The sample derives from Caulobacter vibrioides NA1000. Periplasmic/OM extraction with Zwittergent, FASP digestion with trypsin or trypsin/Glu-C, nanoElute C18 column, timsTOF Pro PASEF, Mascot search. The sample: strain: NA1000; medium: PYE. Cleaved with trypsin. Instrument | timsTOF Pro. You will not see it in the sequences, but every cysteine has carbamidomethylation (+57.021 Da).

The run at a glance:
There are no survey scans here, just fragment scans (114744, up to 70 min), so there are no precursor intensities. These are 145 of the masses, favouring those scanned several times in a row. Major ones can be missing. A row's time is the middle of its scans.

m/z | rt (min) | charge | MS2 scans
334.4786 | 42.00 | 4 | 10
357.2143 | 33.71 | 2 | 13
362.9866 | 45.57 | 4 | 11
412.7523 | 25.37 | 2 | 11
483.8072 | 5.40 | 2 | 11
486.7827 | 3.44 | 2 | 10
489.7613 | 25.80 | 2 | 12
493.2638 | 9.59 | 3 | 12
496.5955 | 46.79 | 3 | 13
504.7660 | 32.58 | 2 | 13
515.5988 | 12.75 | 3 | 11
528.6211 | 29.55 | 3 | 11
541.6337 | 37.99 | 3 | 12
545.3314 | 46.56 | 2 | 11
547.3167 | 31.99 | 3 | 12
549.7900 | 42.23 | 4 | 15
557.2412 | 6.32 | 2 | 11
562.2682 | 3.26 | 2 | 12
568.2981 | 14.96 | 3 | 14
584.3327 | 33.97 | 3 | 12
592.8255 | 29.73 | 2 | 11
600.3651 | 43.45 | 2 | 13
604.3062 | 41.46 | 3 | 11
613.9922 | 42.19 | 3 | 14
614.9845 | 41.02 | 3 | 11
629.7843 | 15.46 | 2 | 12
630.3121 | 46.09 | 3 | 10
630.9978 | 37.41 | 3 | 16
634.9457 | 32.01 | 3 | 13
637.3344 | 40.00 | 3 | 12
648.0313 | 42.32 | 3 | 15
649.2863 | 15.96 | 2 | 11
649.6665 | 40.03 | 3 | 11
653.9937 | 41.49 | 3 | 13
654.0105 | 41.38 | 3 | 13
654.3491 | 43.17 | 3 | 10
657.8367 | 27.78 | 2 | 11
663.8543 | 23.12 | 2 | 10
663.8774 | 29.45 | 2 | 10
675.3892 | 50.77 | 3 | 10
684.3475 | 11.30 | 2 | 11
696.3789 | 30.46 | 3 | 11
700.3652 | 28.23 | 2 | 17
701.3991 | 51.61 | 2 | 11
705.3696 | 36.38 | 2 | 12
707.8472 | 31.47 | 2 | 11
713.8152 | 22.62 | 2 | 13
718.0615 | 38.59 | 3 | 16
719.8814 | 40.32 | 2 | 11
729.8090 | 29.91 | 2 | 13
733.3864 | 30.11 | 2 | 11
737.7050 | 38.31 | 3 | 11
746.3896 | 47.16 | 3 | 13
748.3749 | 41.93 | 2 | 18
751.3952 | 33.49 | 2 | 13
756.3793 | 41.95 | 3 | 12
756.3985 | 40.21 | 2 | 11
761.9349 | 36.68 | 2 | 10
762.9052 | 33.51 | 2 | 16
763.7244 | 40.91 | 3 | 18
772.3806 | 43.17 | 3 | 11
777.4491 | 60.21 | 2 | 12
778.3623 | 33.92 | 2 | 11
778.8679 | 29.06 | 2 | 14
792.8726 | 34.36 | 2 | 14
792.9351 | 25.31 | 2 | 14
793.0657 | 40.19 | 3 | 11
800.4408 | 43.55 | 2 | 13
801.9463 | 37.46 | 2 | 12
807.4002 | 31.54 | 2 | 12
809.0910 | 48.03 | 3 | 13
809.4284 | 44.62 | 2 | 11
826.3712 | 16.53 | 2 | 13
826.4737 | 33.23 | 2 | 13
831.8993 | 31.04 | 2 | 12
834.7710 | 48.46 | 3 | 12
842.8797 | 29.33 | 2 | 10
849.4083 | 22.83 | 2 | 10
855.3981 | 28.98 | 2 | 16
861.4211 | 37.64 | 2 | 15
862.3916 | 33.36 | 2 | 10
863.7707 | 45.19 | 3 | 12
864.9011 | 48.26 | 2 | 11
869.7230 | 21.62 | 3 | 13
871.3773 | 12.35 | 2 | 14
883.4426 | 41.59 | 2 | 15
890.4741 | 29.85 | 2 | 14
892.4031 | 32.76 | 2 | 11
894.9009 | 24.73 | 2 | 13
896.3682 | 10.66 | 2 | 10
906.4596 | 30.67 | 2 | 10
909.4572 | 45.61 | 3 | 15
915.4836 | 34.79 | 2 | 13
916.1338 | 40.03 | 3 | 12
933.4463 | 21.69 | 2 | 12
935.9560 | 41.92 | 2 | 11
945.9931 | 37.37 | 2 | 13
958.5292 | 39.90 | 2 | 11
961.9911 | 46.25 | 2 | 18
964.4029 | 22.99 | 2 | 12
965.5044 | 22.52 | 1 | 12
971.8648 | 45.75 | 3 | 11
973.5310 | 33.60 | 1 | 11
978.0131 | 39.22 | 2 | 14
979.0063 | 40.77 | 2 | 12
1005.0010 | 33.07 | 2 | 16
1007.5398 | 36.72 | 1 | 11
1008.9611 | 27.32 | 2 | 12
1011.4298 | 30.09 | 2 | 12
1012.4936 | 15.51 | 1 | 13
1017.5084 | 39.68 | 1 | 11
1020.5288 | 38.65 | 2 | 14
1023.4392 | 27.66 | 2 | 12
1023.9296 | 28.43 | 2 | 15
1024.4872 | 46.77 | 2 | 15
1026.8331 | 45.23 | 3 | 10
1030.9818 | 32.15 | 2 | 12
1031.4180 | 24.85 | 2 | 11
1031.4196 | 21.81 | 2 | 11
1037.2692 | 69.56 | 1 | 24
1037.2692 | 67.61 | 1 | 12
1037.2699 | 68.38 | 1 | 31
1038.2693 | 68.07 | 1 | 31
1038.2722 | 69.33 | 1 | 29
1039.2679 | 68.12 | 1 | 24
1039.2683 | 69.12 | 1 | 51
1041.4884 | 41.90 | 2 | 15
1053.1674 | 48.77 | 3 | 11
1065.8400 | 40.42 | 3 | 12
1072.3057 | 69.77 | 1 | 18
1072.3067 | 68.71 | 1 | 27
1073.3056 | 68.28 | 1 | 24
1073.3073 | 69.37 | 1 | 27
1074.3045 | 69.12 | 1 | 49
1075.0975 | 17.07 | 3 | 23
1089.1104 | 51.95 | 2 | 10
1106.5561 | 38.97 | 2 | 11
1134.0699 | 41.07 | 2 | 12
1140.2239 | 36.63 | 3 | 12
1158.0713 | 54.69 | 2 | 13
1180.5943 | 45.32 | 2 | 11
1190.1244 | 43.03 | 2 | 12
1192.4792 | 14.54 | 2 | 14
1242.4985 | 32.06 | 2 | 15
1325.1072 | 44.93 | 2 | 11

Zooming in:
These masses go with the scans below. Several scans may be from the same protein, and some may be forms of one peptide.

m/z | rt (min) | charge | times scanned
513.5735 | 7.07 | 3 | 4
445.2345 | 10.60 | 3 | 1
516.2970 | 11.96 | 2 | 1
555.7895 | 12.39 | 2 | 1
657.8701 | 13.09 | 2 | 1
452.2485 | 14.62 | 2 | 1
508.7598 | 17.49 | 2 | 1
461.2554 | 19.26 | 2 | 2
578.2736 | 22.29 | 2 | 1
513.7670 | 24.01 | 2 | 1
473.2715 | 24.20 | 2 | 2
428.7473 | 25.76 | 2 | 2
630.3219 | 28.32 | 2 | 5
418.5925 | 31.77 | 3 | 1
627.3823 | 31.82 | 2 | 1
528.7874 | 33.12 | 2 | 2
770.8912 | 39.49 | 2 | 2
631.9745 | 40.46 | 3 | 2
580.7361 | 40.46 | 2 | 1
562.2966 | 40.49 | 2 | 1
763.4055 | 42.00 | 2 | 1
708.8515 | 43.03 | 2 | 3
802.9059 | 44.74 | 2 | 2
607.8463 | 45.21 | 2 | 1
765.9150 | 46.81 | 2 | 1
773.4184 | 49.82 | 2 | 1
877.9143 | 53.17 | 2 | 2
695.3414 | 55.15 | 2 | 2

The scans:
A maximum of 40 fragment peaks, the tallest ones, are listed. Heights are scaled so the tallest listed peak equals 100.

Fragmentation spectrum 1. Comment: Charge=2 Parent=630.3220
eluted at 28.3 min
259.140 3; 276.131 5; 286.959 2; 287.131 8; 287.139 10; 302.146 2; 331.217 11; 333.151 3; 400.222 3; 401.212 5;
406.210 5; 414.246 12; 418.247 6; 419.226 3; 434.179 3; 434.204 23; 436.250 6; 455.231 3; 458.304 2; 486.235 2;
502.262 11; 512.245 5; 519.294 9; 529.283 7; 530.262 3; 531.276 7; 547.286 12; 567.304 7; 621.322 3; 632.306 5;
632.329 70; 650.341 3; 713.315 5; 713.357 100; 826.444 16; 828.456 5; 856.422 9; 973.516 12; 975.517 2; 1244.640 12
Assignments: y4 at 414.246, y5 +D at 529.283, y7 +PS at 713.357, y8 +L at 826.444, y9 +F at 973.516, b3 +TGQ at 287.131, b4 +F at 434.204, b5 +L at 547.286, y5-17 at 512.245, b5-17 at 530.262, a3 at 259.140, a4 at 406.210, a5 at 519.294, prec-18^2+ at 621.322
Possible peptides:
* TGQFLPSDPAAR 0.90
Protein: Glutathione S-transferase (CCNA_01376, A0A0H3C976)

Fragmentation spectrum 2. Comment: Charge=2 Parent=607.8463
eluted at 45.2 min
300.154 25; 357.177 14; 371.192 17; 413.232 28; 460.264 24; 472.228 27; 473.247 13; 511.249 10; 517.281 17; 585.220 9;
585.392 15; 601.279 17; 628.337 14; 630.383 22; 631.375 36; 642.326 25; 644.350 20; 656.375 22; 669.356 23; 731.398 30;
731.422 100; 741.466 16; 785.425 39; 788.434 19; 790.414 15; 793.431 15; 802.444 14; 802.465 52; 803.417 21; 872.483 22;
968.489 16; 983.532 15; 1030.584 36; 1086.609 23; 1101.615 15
Assignments: y3 +WVR at 460.264, y4 +G at 517.281, y5 +L at 630.383, y6 +T at 731.422, y7 +A at 802.465, y9 +DI at 1030.584, y10 +A at 1101.615, b3 +IAD at 300.154, b4 +I at 413.232, y7-17 at 785.425, internal ADIA at 371.192
Possible peptides:
* IADIATLGWVR 0.99
Protein: Glutathione S-transferase (CCNA_01376, A0A0H3C976)

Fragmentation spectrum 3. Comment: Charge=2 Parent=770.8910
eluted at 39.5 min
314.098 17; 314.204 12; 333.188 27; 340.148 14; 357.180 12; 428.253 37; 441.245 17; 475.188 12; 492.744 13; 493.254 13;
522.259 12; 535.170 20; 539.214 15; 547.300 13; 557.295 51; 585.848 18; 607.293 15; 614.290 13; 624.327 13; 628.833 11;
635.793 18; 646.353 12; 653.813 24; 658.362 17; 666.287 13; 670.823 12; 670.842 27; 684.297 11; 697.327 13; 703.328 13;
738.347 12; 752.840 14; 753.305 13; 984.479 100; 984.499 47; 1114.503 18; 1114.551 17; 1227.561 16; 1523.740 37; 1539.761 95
Assignments: y5 at 658.362, y8 +PDN at 984.499, y8^2+ at 492.744, y10 +NE at 1227.561, y10^2+ at 614.290, y11^2+ +L at 670.842, b3 +SLL at 314.204, b4 +N at 428.253, b5 +E at 557.295
Possible peptides:
* SLLNEPDNPVTWR 0.90
Protein: Peptidase M48 domain-containing protein (CC_1878, Q9A748)

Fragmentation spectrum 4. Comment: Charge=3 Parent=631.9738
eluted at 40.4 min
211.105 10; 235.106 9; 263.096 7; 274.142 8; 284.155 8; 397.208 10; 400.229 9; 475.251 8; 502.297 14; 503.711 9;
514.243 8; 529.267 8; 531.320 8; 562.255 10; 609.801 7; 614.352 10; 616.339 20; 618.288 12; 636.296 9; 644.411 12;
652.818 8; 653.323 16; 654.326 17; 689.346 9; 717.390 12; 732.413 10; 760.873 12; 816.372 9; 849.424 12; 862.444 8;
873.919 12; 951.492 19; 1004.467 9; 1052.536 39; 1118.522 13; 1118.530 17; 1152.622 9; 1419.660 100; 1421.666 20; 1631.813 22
Assignments: y4 at 531.320, y5 +L at 644.411, y9 at 1118.530, y11^2+ +SV at 652.818, y12 +D at 1419.660, y14 +LV at 1631.813, y15^2+ +D at 873.919, b4 at 475.251, a2 at 235.106
Possible peptides:
* FDLVDSVEDDDLKVER 0.90
Protein: HesB protein family (CCNA_02088, A0A0H3C9R3)

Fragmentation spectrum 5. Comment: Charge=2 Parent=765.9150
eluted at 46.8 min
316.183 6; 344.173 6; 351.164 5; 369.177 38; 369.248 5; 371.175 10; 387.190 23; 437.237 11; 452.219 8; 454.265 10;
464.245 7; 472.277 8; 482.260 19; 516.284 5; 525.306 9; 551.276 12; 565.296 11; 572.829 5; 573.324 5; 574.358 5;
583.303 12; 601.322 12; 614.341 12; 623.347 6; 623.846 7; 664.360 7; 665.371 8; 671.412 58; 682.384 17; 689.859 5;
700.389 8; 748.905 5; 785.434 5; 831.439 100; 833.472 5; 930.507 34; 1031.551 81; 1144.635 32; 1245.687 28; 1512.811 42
Assignments: y5 at 574.358, y6 +P at 671.412, y7 +C at 831.439, y8 +V at 930.507, y9 +T at 1031.551, y9^2+ at 516.284, y10 +L at 1144.635, y10^2+ at 572.829, y11 +T at 1245.687, y11^2+ at 623.347, b4 at 387.190, b6 +LT at 601.322, b7 +V at 700.389, y11-18^2+ at 614.341, b4-18 at 369.177, b5-18 at 482.260, b6-18 at 583.303, b7-18 at 682.384, a6 at 573.324, internal CPL at 371.175, internal PLSNL at 525.306, y11^2+ M+1 at 623.846
Possible peptides:
* DGITLTVCPLSNLK 0.99
Protein: Adenine deaminase (CCNA_03284, B8H3Z4)

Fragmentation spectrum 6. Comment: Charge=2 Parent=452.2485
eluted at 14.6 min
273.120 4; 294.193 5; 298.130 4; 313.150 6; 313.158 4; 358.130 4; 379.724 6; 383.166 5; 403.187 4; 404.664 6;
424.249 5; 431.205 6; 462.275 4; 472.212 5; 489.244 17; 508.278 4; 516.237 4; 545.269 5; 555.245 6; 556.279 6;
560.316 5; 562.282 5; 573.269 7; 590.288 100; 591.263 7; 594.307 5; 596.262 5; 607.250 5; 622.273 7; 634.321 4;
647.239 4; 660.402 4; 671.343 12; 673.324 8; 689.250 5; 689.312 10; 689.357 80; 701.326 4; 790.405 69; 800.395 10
Assignments: y4 at 489.244, y5 +T at 590.288, y6 +V at 689.357, y7 +T at 790.405, y2-17 at 273.120, y4-17 at 472.212, y5-17 at 573.269, y6-18 at 671.343
Possible peptides:
* LTVTAQDR 0.99
Protein: Multidrug/protein/lipid ABC transporter family, ATP-binding and permease protein (CCNA_03383, A0A0H3CD50)

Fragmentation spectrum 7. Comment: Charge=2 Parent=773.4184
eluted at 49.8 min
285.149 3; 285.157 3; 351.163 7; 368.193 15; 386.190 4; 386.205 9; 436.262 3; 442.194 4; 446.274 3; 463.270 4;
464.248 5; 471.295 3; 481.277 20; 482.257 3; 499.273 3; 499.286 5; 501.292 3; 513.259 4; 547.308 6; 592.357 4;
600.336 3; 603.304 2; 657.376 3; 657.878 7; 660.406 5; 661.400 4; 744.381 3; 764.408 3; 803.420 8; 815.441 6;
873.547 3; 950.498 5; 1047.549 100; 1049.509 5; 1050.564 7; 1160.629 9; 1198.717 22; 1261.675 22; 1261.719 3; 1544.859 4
Assignments: y7 at 803.420, y8 +F at 950.498, y9 +P at 1047.549, y10 +L at 1160.629, y11 +T at 1261.675, b3 +NGI at 285.157, b4 +T at 386.205, b5 +L at 499.286, b4-18 at 368.193, b5-18 at 481.277, b5-17 at 482.257, a5 at 471.295, prec-18^2+ at 764.408
Possible peptides:
* NGITLPFASVEEIR 0.90
Protein: Adenine deaminase (CCNA_03284, B8H3Z4)

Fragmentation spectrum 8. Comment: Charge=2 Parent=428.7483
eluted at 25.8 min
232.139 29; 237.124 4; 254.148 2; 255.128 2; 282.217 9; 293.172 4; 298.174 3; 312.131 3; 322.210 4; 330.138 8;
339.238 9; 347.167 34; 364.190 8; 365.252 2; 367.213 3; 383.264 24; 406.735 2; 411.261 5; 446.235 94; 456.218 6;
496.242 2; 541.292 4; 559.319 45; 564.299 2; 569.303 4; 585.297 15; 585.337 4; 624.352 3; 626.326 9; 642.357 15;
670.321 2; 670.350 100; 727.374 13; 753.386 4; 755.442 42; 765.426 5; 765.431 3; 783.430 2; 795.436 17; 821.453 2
Assignments: none made
Possible peptides: unidentified

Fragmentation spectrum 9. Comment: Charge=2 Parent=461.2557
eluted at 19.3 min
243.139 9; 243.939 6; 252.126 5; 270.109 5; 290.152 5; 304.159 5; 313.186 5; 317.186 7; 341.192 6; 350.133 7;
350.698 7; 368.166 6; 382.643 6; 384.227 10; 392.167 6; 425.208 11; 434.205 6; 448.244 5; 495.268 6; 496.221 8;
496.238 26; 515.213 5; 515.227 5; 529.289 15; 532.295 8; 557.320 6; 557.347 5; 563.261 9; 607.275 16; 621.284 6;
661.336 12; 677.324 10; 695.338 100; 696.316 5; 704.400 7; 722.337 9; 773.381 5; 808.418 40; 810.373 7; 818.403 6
Assignments: y3 +YDK at 425.208, y4 +A at 496.238, y6 +AQ at 695.338, y7 +L at 808.418, y5-17 at 607.275, y6-18 at 677.324, internal LAQ at 313.186, internal AYD at 350.133, internal LAQA at 384.227, internal AQAY at 434.205
Possible peptides:
* LLAQAYDK 0.99
Protein: Peptidase M48 domain-containing protein (CC_1878, Q9A748)

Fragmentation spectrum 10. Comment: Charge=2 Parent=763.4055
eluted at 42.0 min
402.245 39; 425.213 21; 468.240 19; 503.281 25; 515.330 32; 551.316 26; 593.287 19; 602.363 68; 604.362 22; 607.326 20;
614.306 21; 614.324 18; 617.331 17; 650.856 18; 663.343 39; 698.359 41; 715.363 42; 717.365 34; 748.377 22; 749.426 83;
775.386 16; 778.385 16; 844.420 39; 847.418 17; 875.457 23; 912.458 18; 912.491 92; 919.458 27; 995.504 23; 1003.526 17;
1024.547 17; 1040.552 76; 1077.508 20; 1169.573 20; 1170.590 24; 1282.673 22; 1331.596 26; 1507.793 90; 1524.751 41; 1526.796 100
Assignments: y4 at 402.245, y5 +L at 515.330, y6 +S at 602.363, y7 +F at 749.426, y8 +Y at 912.491, y9 +Q at 1040.552, y10 +E at 1169.573, b6 at 614.306, y13-17^2+ at 698.359, b5-18 at 468.240
Possible peptides:
* LATAEQYFSLGAVR 0.99
Protein: Peptidase M48 domain-containing protein (CC_1878, Q9A748)

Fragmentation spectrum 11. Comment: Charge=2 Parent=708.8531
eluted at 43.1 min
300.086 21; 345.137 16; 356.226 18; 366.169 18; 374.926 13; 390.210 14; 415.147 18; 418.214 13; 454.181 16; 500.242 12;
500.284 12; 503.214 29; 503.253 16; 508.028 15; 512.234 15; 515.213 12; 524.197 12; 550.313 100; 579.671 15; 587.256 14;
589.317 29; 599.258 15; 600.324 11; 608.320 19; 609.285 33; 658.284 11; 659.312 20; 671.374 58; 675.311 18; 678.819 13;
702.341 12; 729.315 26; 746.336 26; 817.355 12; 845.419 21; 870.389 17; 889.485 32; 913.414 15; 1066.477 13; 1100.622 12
Assignments: y7 at 671.374, y9 +FA at 889.485, y11^2+ +PI at 550.313, b4 at 415.147, b7 +IFA at 746.336, b3-18 at 300.086, internal PIFAA at 500.284
Possible peptides:
* DSDPIFAAAGLDPK 0.90
Protein: Peptidase M48 domain-containing protein (CC_1878, Q9A748)

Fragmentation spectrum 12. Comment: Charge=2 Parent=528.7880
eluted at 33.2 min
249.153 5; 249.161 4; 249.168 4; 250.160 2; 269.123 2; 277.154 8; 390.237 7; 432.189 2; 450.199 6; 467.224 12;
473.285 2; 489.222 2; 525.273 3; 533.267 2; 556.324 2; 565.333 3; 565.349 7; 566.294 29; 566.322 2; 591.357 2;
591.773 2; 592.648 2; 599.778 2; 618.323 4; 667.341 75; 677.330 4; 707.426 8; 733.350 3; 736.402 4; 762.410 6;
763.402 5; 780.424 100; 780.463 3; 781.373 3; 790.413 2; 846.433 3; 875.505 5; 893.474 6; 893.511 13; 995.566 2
Assignments: y3 +YER at 467.224, y4 +V at 566.294, y5 +T at 667.341, y6 +L at 780.424, y7 +I at 893.511, b2 +YI at 277.154, b3 +L at 390.237, y3-17 at 450.199, y6-18 at 762.410, y6-17 at 763.402, y7-18 at 875.505, a2 at 249.161
Possible peptides:
* YILTVYER 0.99
Protein: Homoserine kinase (thrB, B8H4W6)

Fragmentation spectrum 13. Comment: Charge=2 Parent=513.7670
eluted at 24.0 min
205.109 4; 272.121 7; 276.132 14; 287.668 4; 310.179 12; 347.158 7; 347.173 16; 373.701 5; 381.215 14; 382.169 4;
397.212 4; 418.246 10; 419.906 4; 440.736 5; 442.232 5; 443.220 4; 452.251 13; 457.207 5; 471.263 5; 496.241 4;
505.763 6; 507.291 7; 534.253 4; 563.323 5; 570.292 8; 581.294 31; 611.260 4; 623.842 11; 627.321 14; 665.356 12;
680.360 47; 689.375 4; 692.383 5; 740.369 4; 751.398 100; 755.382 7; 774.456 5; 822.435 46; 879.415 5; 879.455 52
Assignments: y2 +YK at 310.179, y3 +A at 381.215, y4 +A at 452.251, y5 +E at 581.294, y6 +V at 680.360, y7 +A at 751.398, y8 +A at 822.435, y9 +G at 879.455, b3 +FGA at 276.132, b4 +A at 347.173
Possible peptides:
* FGAAVEAAYK 0.99
Protein: Multidrug/protein/lipid ABC transporter family, ATP-binding and permease protein (CCNA_03383, A0A0H3CD50)

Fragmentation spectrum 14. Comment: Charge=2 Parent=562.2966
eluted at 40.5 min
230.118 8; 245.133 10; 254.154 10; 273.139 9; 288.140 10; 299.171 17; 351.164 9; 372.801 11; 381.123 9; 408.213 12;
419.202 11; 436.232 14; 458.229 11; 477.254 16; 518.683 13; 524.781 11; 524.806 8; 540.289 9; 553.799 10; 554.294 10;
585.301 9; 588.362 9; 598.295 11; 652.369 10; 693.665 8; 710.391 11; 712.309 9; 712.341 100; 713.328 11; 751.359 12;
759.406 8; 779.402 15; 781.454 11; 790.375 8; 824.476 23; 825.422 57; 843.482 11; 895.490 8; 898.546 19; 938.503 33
Assignments: y3 +FNR at 436.232, y5 +FE at 712.341, y6 +L at 825.422, y7 +I at 938.503, b3 +GQI at 299.171, y3-17 at 419.202, y8-18^2+ at 524.781
Possible peptides:
* GQILFEFNR 0.99
Protein: Peptidase M48 domain-containing protein (CC_1878, Q9A748)

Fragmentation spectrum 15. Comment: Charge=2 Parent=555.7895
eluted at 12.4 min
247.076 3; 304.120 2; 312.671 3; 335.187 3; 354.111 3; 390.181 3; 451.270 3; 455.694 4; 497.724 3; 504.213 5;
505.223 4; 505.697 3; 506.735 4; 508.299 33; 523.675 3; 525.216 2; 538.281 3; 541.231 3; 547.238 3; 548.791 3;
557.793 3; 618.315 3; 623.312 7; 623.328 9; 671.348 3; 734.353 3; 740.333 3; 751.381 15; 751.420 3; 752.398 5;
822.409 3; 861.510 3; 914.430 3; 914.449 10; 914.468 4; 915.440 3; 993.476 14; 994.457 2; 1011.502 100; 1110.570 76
Assignments: y4 at 508.299, y5 +D at 623.328, y6 +Q at 751.381, y7 +Y at 914.449, y8 +P at 1011.502, b6 at 740.333, y6-17 at 734.353, prec at 1110.570, internal PYQD at 504.213
Possible peptides:
* VPYQDHPVR 0.99
Protein: MarR-family transcriptional regulator (CCNA_00682, A0A0H3C5C3)

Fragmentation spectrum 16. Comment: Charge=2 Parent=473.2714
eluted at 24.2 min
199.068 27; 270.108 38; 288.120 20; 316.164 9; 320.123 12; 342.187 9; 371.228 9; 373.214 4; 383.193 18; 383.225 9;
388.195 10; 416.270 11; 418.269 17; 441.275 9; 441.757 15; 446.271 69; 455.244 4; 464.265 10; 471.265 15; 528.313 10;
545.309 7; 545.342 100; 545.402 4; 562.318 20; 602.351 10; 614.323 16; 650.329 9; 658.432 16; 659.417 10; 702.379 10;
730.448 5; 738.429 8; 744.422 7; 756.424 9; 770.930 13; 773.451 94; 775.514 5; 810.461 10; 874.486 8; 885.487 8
Assignments: y4 at 446.271, y5 +V at 545.342, y6 +I at 658.432, y7 +D at 773.451, y8 +T at 874.486, b3 +ATD at 288.120, y3-17 at 316.164, y5-17 at 528.313, y7-17 at 756.424, b3-18 at 270.108, b4-18 at 383.193, prec-18^2+ at 464.265, internal VLAS at 371.228
Possible peptides:
* ATDIVLASR 0.99
Protein: Peptidase M48 domain-containing protein (CC_1878, Q9A748)

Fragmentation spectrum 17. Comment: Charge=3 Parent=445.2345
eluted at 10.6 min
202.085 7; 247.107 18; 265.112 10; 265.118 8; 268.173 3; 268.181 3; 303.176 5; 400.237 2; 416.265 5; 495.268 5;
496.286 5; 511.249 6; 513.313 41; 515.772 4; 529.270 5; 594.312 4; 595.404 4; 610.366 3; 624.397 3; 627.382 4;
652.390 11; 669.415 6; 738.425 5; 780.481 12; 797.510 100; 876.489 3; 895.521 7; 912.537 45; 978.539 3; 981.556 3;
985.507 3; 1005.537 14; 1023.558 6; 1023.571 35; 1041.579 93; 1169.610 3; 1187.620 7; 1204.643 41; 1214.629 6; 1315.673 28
Assignments: y2 +QR at 303.176, y3 +L at 416.265, y4 +P at 513.313, y5 +R at 669.415, y6 +K at 797.510, y7 +D at 912.537, y8 +E at 1041.579, y9 +Y at 1204.643, y4-17 at 496.286, y5-17 at 652.390, y6-17 at 780.481, y8-18 at 1023.571, y9-17 at 1187.620, y9-17^2+ at 594.312, a2 at 265.118, internal EDKR at 529.270
Possible peptides:
* EYEDKRPLQR 0.99
Protein: Glutathione S-transferase (CCNA_01376, A0A0H3C976)

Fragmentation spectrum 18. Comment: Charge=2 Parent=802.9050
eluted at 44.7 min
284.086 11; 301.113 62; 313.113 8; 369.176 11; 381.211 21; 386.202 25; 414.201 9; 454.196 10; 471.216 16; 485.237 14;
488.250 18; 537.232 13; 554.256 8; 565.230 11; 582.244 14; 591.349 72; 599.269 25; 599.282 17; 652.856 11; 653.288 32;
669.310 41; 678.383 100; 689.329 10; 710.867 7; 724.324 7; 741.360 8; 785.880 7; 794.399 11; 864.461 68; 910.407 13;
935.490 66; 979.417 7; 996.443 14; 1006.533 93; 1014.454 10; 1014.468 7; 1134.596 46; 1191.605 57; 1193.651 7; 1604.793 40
Assignments: y3 +FSK at 381.211, y5 +PL at 591.349, y6 +S at 678.383, y7 +W at 864.461, y8 +A at 935.490, y9 +A at 1006.533, y10 +Q at 1134.596, y11 +G at 1191.605, y12^2+ +L at 652.856, b3 +AND at 301.113, b4 +L at 414.201, b5 +G at 471.216, b6 +Q at 599.282, b8 +AA at 741.360, b10 +WS at 1014.468, b3-17 at 284.086, b5-17 at 454.196, b6-17 at 582.244, b7-17 at 653.288, b8-17 at 724.324, b9-17 at 910.407, b10-18 at 996.443, a4 at 386.202, prec-17^2+ at 794.399
Possible peptides:
* ANDLGQAAWSPLFSK 0.99
Protein: Homoserine kinase (thrB, B8H4W6)

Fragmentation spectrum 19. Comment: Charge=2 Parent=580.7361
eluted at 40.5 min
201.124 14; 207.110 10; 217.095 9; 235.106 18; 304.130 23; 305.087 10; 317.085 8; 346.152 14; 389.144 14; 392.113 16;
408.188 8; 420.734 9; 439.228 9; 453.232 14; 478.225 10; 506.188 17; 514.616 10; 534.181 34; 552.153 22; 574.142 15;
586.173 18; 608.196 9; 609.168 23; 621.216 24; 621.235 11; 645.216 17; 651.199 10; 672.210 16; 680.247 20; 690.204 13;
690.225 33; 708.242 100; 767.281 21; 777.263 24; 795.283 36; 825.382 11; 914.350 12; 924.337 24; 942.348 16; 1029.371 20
Assignments: y4 at 453.232, b5 at 552.153, b6 +G at 609.168, b7 +V at 708.242, b8 +S at 795.283, b9 +F at 942.348, b10 +S at 1029.371, y2-18 at 201.124, b7-18 at 690.225, b8-18 at 777.263, b9-18 at 924.337, a7 at 680.247, a8 at 767.281, a9 at 914.350, internal SF-18 at 217.095, internal SF at 235.106
Possible peptides:
* SSCGCGVSFSI 0.99
Protein: HesB protein family (CCNA_02088, A0A0H3C9R3)

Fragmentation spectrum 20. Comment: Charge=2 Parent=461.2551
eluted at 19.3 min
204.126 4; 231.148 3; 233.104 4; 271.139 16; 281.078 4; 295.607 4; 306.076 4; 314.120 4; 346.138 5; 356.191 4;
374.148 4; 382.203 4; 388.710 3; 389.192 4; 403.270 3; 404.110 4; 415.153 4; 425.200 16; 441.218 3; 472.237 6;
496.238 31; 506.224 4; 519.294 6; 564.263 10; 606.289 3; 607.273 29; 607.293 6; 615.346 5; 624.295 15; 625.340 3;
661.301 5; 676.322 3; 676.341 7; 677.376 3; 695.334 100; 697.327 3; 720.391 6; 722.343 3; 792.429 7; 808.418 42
Same precursor as scan 9 and at about the same time. The peaks in common include that scan's y3, y4, y6 and y7.
Assignments: y3 +YDK at 425.200, y4 +A at 496.238, y5 +Q at 624.295, y6 +A at 695.334, y7 +L at 808.418, y5-18 at 606.289, y5-17 at 607.273, internal AQA at 271.139
Possible peptides:
* LLAQAYDK 0.99
Protein: Peptidase M48 domain-containing protein (CC_1878, Q9A748)

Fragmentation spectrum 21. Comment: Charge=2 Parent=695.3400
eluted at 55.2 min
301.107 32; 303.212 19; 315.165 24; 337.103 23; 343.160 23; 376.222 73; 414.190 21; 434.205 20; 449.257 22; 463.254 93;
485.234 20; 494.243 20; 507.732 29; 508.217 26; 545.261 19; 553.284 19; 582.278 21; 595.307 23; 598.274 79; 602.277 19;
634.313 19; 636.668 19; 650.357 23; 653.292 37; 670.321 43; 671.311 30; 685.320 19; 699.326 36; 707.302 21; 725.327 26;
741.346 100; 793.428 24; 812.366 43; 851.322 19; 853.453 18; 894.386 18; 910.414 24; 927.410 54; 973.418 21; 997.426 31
Compared with scan 18, the neutral mass is about 215.13 Da lighter. Shared peaks include scan 18's b4 and b8. Shifted by that mass: scan 18's y5 to 376.222 (y3 here), y6 to 463.254 (y4 here).
Assignments: y3 +PLF at 376.222, y4 +S at 463.254, b4 at 414.190, b7 +GQA at 670.321, b8 +A at 741.346, b7-17 at 653.292, b9-17 at 910.414, b10-17 at 997.426, internal NDL at 343.160
Possible peptides:
* ANDLGQAAWSPLF 0.85
Protein: Homoserine kinase (thrB, B8H4W6)

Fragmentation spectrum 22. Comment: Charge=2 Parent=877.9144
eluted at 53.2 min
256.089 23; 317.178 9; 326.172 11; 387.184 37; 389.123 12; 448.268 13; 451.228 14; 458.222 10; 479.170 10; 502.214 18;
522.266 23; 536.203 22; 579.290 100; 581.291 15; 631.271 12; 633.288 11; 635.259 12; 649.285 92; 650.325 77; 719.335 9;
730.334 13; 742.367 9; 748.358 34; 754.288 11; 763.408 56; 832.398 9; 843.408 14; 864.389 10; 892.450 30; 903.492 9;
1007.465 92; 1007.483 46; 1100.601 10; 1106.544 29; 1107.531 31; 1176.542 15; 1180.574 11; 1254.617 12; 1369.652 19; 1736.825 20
Assignments: y3 +EFR at 451.228, y4 +A at 522.266, y5 +G at 579.290, y6 +A at 650.325, y7 +L at 763.408, y8 +E at 892.450, y9 +D at 1007.483, y10 +V at 1106.544, b4 at 387.184, b5 +D at 502.214, b6 +F at 649.285, b7 +V at 748.358, b11 at 1176.542, y6-17 at 633.288, b3-18 at 256.089, b6-18 at 631.271, b7-18 at 730.334
Possible peptides:
* GSEIDFVDELAGAEFR 0.99
Protein: HesB protein family (CCNA_02088, A0A0H3C9R3)

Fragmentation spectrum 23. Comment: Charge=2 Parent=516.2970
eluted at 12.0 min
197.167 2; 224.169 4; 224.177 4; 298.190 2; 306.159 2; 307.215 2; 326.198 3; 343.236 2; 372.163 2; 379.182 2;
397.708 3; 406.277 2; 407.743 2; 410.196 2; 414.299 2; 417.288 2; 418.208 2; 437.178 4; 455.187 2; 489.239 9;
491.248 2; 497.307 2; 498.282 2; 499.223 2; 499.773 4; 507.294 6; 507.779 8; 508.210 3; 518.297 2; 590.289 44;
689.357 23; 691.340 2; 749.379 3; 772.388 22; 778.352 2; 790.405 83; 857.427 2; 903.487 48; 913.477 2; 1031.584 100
Compared with scan 6, the neutral mass is about 128.10 Da heavier. Recurring here: scan 6's y4, y5, y6 and y7.
Assignments: y3 +QDR at 418.208, y4 +A at 489.239, y5 +T at 590.289, y6 +V at 689.357, y7 +T at 790.405, y8 +L at 903.487, b3 +KLT at 343.236, y7-18 at 772.388, b2-18 at 224.177, prec-18^2+ at 507.294, prec-17^2+ at 507.779, prec at 1031.584
Possible peptides:
* KLTVTAQDR 0.99
Protein: Multidrug/protein/lipid ABC transporter family, ATP-binding and permease protein (CCNA_03383, A0A0H3CD50)

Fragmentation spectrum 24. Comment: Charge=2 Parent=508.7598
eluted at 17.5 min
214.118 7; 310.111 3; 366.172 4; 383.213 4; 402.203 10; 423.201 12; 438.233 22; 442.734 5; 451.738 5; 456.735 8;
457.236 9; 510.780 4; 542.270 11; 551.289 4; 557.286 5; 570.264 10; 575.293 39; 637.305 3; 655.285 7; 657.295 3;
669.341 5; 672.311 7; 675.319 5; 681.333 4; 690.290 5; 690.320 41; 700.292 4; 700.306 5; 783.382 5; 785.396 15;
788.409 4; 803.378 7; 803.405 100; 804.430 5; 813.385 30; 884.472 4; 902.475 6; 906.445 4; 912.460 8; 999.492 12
Assignments: y4 at 438.233, y5 +H at 575.293, y6 +D at 690.320, y7 +I at 803.405, y7^2+ at 402.203, y8 +V at 902.475, y8^2+ at 451.738, b2 +NV at 214.118, b7 at 783.382, y5-18 at 557.286, y6-18 at 672.311, y7-18 at 785.396, y8-18 at 884.472, y8-18^2+ at 442.734, internal IDHG at 423.201
Possible peptides:
* NVIDHGFSK 0.99
Protein: Multidrug/protein/lipid ABC transporter family, ATP-binding and permease protein (CCNA_03383, A0A0H3CD50)

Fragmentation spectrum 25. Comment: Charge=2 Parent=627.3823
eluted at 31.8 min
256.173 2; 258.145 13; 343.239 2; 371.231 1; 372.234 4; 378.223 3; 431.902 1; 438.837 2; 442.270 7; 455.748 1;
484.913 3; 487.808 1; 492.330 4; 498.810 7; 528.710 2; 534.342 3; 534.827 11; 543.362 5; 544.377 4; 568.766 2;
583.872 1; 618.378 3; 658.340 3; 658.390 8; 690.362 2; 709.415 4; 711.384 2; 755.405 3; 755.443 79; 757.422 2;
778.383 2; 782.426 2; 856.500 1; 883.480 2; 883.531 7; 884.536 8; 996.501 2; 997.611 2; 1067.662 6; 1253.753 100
Assignments: y5 at 543.362, y6 +D at 658.390, y7 +P at 755.443, y7^2+ at 378.223, y8 +K at 883.531, y8^2+ at 442.270, y9^2+ +L at 498.810, y10 +A at 1067.662, y10^2+ at 534.342, y11^2+ +V at 583.872, b3 +SVA at 258.145, b4 +L at 371.231, b8 at 782.426, prec-18^2+ at 618.378, prec at 1253.753
Possible peptides:
* SVALKPDAALLR 0.99
Protein: Peptidase M48 domain-containing protein (CC_1878, Q9A748)

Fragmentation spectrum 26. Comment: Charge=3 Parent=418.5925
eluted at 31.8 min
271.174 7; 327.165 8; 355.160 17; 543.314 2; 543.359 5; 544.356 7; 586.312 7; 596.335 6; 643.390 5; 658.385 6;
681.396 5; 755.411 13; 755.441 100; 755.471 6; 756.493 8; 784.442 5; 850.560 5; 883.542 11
Same neutral mass as scan 25, in a different charge state and at about the same time. Recurring here: that scan's y5, y6, y7 and y8.
Assignments: y5 at 543.359, y6 +D at 658.385, y7 +P at 755.441, y8 +K at 883.542, y2-17 at 271.174, internal PDAA at 355.160
Possible peptides:
* SVALKPDAALLR 0.90
Protein: Peptidase M48 domain-containing protein (CC_1878, Q9A748)

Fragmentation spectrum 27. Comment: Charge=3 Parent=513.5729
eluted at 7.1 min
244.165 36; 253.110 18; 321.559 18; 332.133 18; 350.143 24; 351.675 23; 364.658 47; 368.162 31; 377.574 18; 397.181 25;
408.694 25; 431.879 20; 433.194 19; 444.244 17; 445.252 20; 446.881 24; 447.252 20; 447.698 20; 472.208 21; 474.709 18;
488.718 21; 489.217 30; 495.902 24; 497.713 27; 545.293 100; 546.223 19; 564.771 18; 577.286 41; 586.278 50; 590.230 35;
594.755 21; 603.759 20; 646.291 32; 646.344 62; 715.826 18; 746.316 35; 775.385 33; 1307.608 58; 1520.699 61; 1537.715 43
Assignments: none made
Possible peptides: not identified

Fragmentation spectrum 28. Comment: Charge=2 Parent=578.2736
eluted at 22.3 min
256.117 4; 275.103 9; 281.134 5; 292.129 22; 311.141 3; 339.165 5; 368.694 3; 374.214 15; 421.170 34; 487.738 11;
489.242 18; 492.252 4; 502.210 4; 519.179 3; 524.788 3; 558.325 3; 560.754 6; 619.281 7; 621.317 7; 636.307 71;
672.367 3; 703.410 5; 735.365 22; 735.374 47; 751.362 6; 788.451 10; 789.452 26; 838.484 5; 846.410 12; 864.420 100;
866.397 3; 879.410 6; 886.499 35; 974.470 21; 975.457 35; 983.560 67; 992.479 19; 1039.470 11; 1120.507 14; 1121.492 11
Assignments: y3 +QAR at 374.214, y4 +D at 489.242, y5 +F at 636.307, y6 +V at 735.374, y7 +E at 864.420, y8 +Q at 992.479, b2 +YQ at 292.129, b3 +E at 421.170, y5-17 at 619.281, y7-18 at 846.410, y8-18 at 974.470, y8-17 at 975.457, y8-18^2+ at 487.738, b2-17 at 275.103
Possible peptides:
* YQEVFDQAR 0.99
Protein: Peptidase M48 domain-containing protein (CC_1878, Q9A748)

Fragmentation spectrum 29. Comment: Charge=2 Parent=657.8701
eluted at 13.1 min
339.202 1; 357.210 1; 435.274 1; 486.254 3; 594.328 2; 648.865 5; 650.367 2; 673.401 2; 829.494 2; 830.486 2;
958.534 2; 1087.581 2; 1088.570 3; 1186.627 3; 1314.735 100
Assignments: y5 at 673.401, y7 +GV at 829.494, y8 +E at 958.534, y9 +E at 1087.581, y10 +V at 1186.627, b3 +KVE at 357.210, b4 +E at 486.254, b3-18 at 339.202, prec-18^2+ at 648.865, prec at 1314.735
Possible peptides:
* KVEEGVQELKR 0.99
Protein: Peptidase M48 domain-containing protein (CC_1878, Q9A748)

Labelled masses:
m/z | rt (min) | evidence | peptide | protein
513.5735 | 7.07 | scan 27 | not assigned | -
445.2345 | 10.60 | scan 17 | EYEDKRPLQR | Glutathione S-transferase (A0A0H3C976)
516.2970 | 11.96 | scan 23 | KLTVTAQDR | Multidrug/protein/lipid ABC transporter family, ATP-binding and permease protein (A0A0H3CD50)
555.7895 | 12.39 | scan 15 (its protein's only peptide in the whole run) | VPYQDHPVR | MarR-family transcriptional regulator (A0A0H3C5C3) (rests on one peptide)
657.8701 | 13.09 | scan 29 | KVEEGVQELKR | Peptidase M48 domain-containing protein (Q9A748)
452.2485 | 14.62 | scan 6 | LTVTAQDR | Multidrug/protein/lipid ABC transporter family, ATP-binding and permease protein (A0A0H3CD50)
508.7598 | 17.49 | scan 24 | NVIDHGFSK | Multidrug/protein/lipid ABC transporter family, ATP-binding and permease protein (A0A0H3CD50)
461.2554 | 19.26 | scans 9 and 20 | LLAQAYDK | Peptidase M48 domain-containing protein (Q9A748)
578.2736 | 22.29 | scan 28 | YQEVFDQAR | Peptidase M48 domain-containing protein (Q9A748)
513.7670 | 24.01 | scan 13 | FGAAVEAAYK | Multidrug/protein/lipid ABC transporter family, ATP-binding and permease protein (A0A0H3CD50)
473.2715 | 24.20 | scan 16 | ATDIVLASR | Peptidase M48 domain-containing protein (Q9A748)
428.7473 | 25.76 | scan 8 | not assigned | -
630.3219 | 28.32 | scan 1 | TGQFLPSDPAAR | Glutathione S-transferase (A0A0H3C976)
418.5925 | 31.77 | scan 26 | SVALKPDAALLR | Peptidase M48 domain-containing protein (Q9A748)
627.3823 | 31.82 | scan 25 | SVALKPDAALLR | Peptidase M48 domain-containing protein (Q9A748)
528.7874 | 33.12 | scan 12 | YILTVYER | thrB
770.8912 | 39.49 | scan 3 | SLLNEPDNPVTWR | Peptidase M48 domain-containing protein (Q9A748)
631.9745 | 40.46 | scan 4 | FDLVDSVEDDDLKVER | HesB protein family (A0A0H3C9R3)
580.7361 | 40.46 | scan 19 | SSCGCGVSFSI | HesB protein family (A0A0H3C9R3)
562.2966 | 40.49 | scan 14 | GQILFEFNR | Peptidase M48 domain-containing protein (Q9A748)
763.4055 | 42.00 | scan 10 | LATAEQYFSLGAVR | Peptidase M48 domain-containing protein (Q9A748)
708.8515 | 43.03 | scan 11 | DSDPIFAAAGLDPK | Peptidase M48 domain-containing protein (Q9A748)
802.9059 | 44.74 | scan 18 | ANDLGQAAWSPLFSK | thrB
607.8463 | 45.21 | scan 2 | IADIATLGWVR | Glutathione S-transferase (A0A0H3C976)
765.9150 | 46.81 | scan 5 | DGITLTVCPLSNLK | CCNA_03284
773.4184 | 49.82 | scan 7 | NGITLPFASVEEIR | CCNA_03284
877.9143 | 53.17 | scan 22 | GSEIDFVDELAGAEFR | HesB protein family (A0A0H3C9R3)
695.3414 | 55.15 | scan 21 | ANDLGQAAWSPLF | thrB

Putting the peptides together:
- Scans 1, 2 and 17: 3 peptides of Glutathione S-transferase (CCNA_01376, A0A0H3C976). These scans cover residues 101-112, 143-152 and 181-191 of its 234 residues.
- Scans 3, 9, 10, 11, 14, 16, 20, 25, 26, 28 and 29: 9 peptides of Peptidase M48 domain-containing protein (CC_1878, Q9A748). These scans cover residues 91-104, 244-252, 360-368, 379-390, 405-436, 445-458 and 481-489 of its 510 residues.
- Scans 4, 19 and 22: 3 peptides of HesB protein family (CCNA_02088, A0A0H3C9R3). These scans cover residues 45-60, 77-92 and 100-110 of its 110 residues.
- Scans 5 and 7: 2 peptides of Adenine deaminase (CCNA_03284, B8H3Z4). These scans cover residues 43-56 and 245-258 of its 344 residues.
- Scans 6, 13, 23 and 24: 4 peptides of Multidrug/protein/lipid ABC transporter family, ATP-binding and permease protein (CCNA_03383, A0A0H3CD50). These scans cover residues 79-87, 220-228 and 259-268 of its 617 residues.
- Scans 12, 18 and 21: 3 peptides of Homoserine kinase (thrB, B8H4W6). These scans cover residues 48-55 and 140-154 of its 317 residues.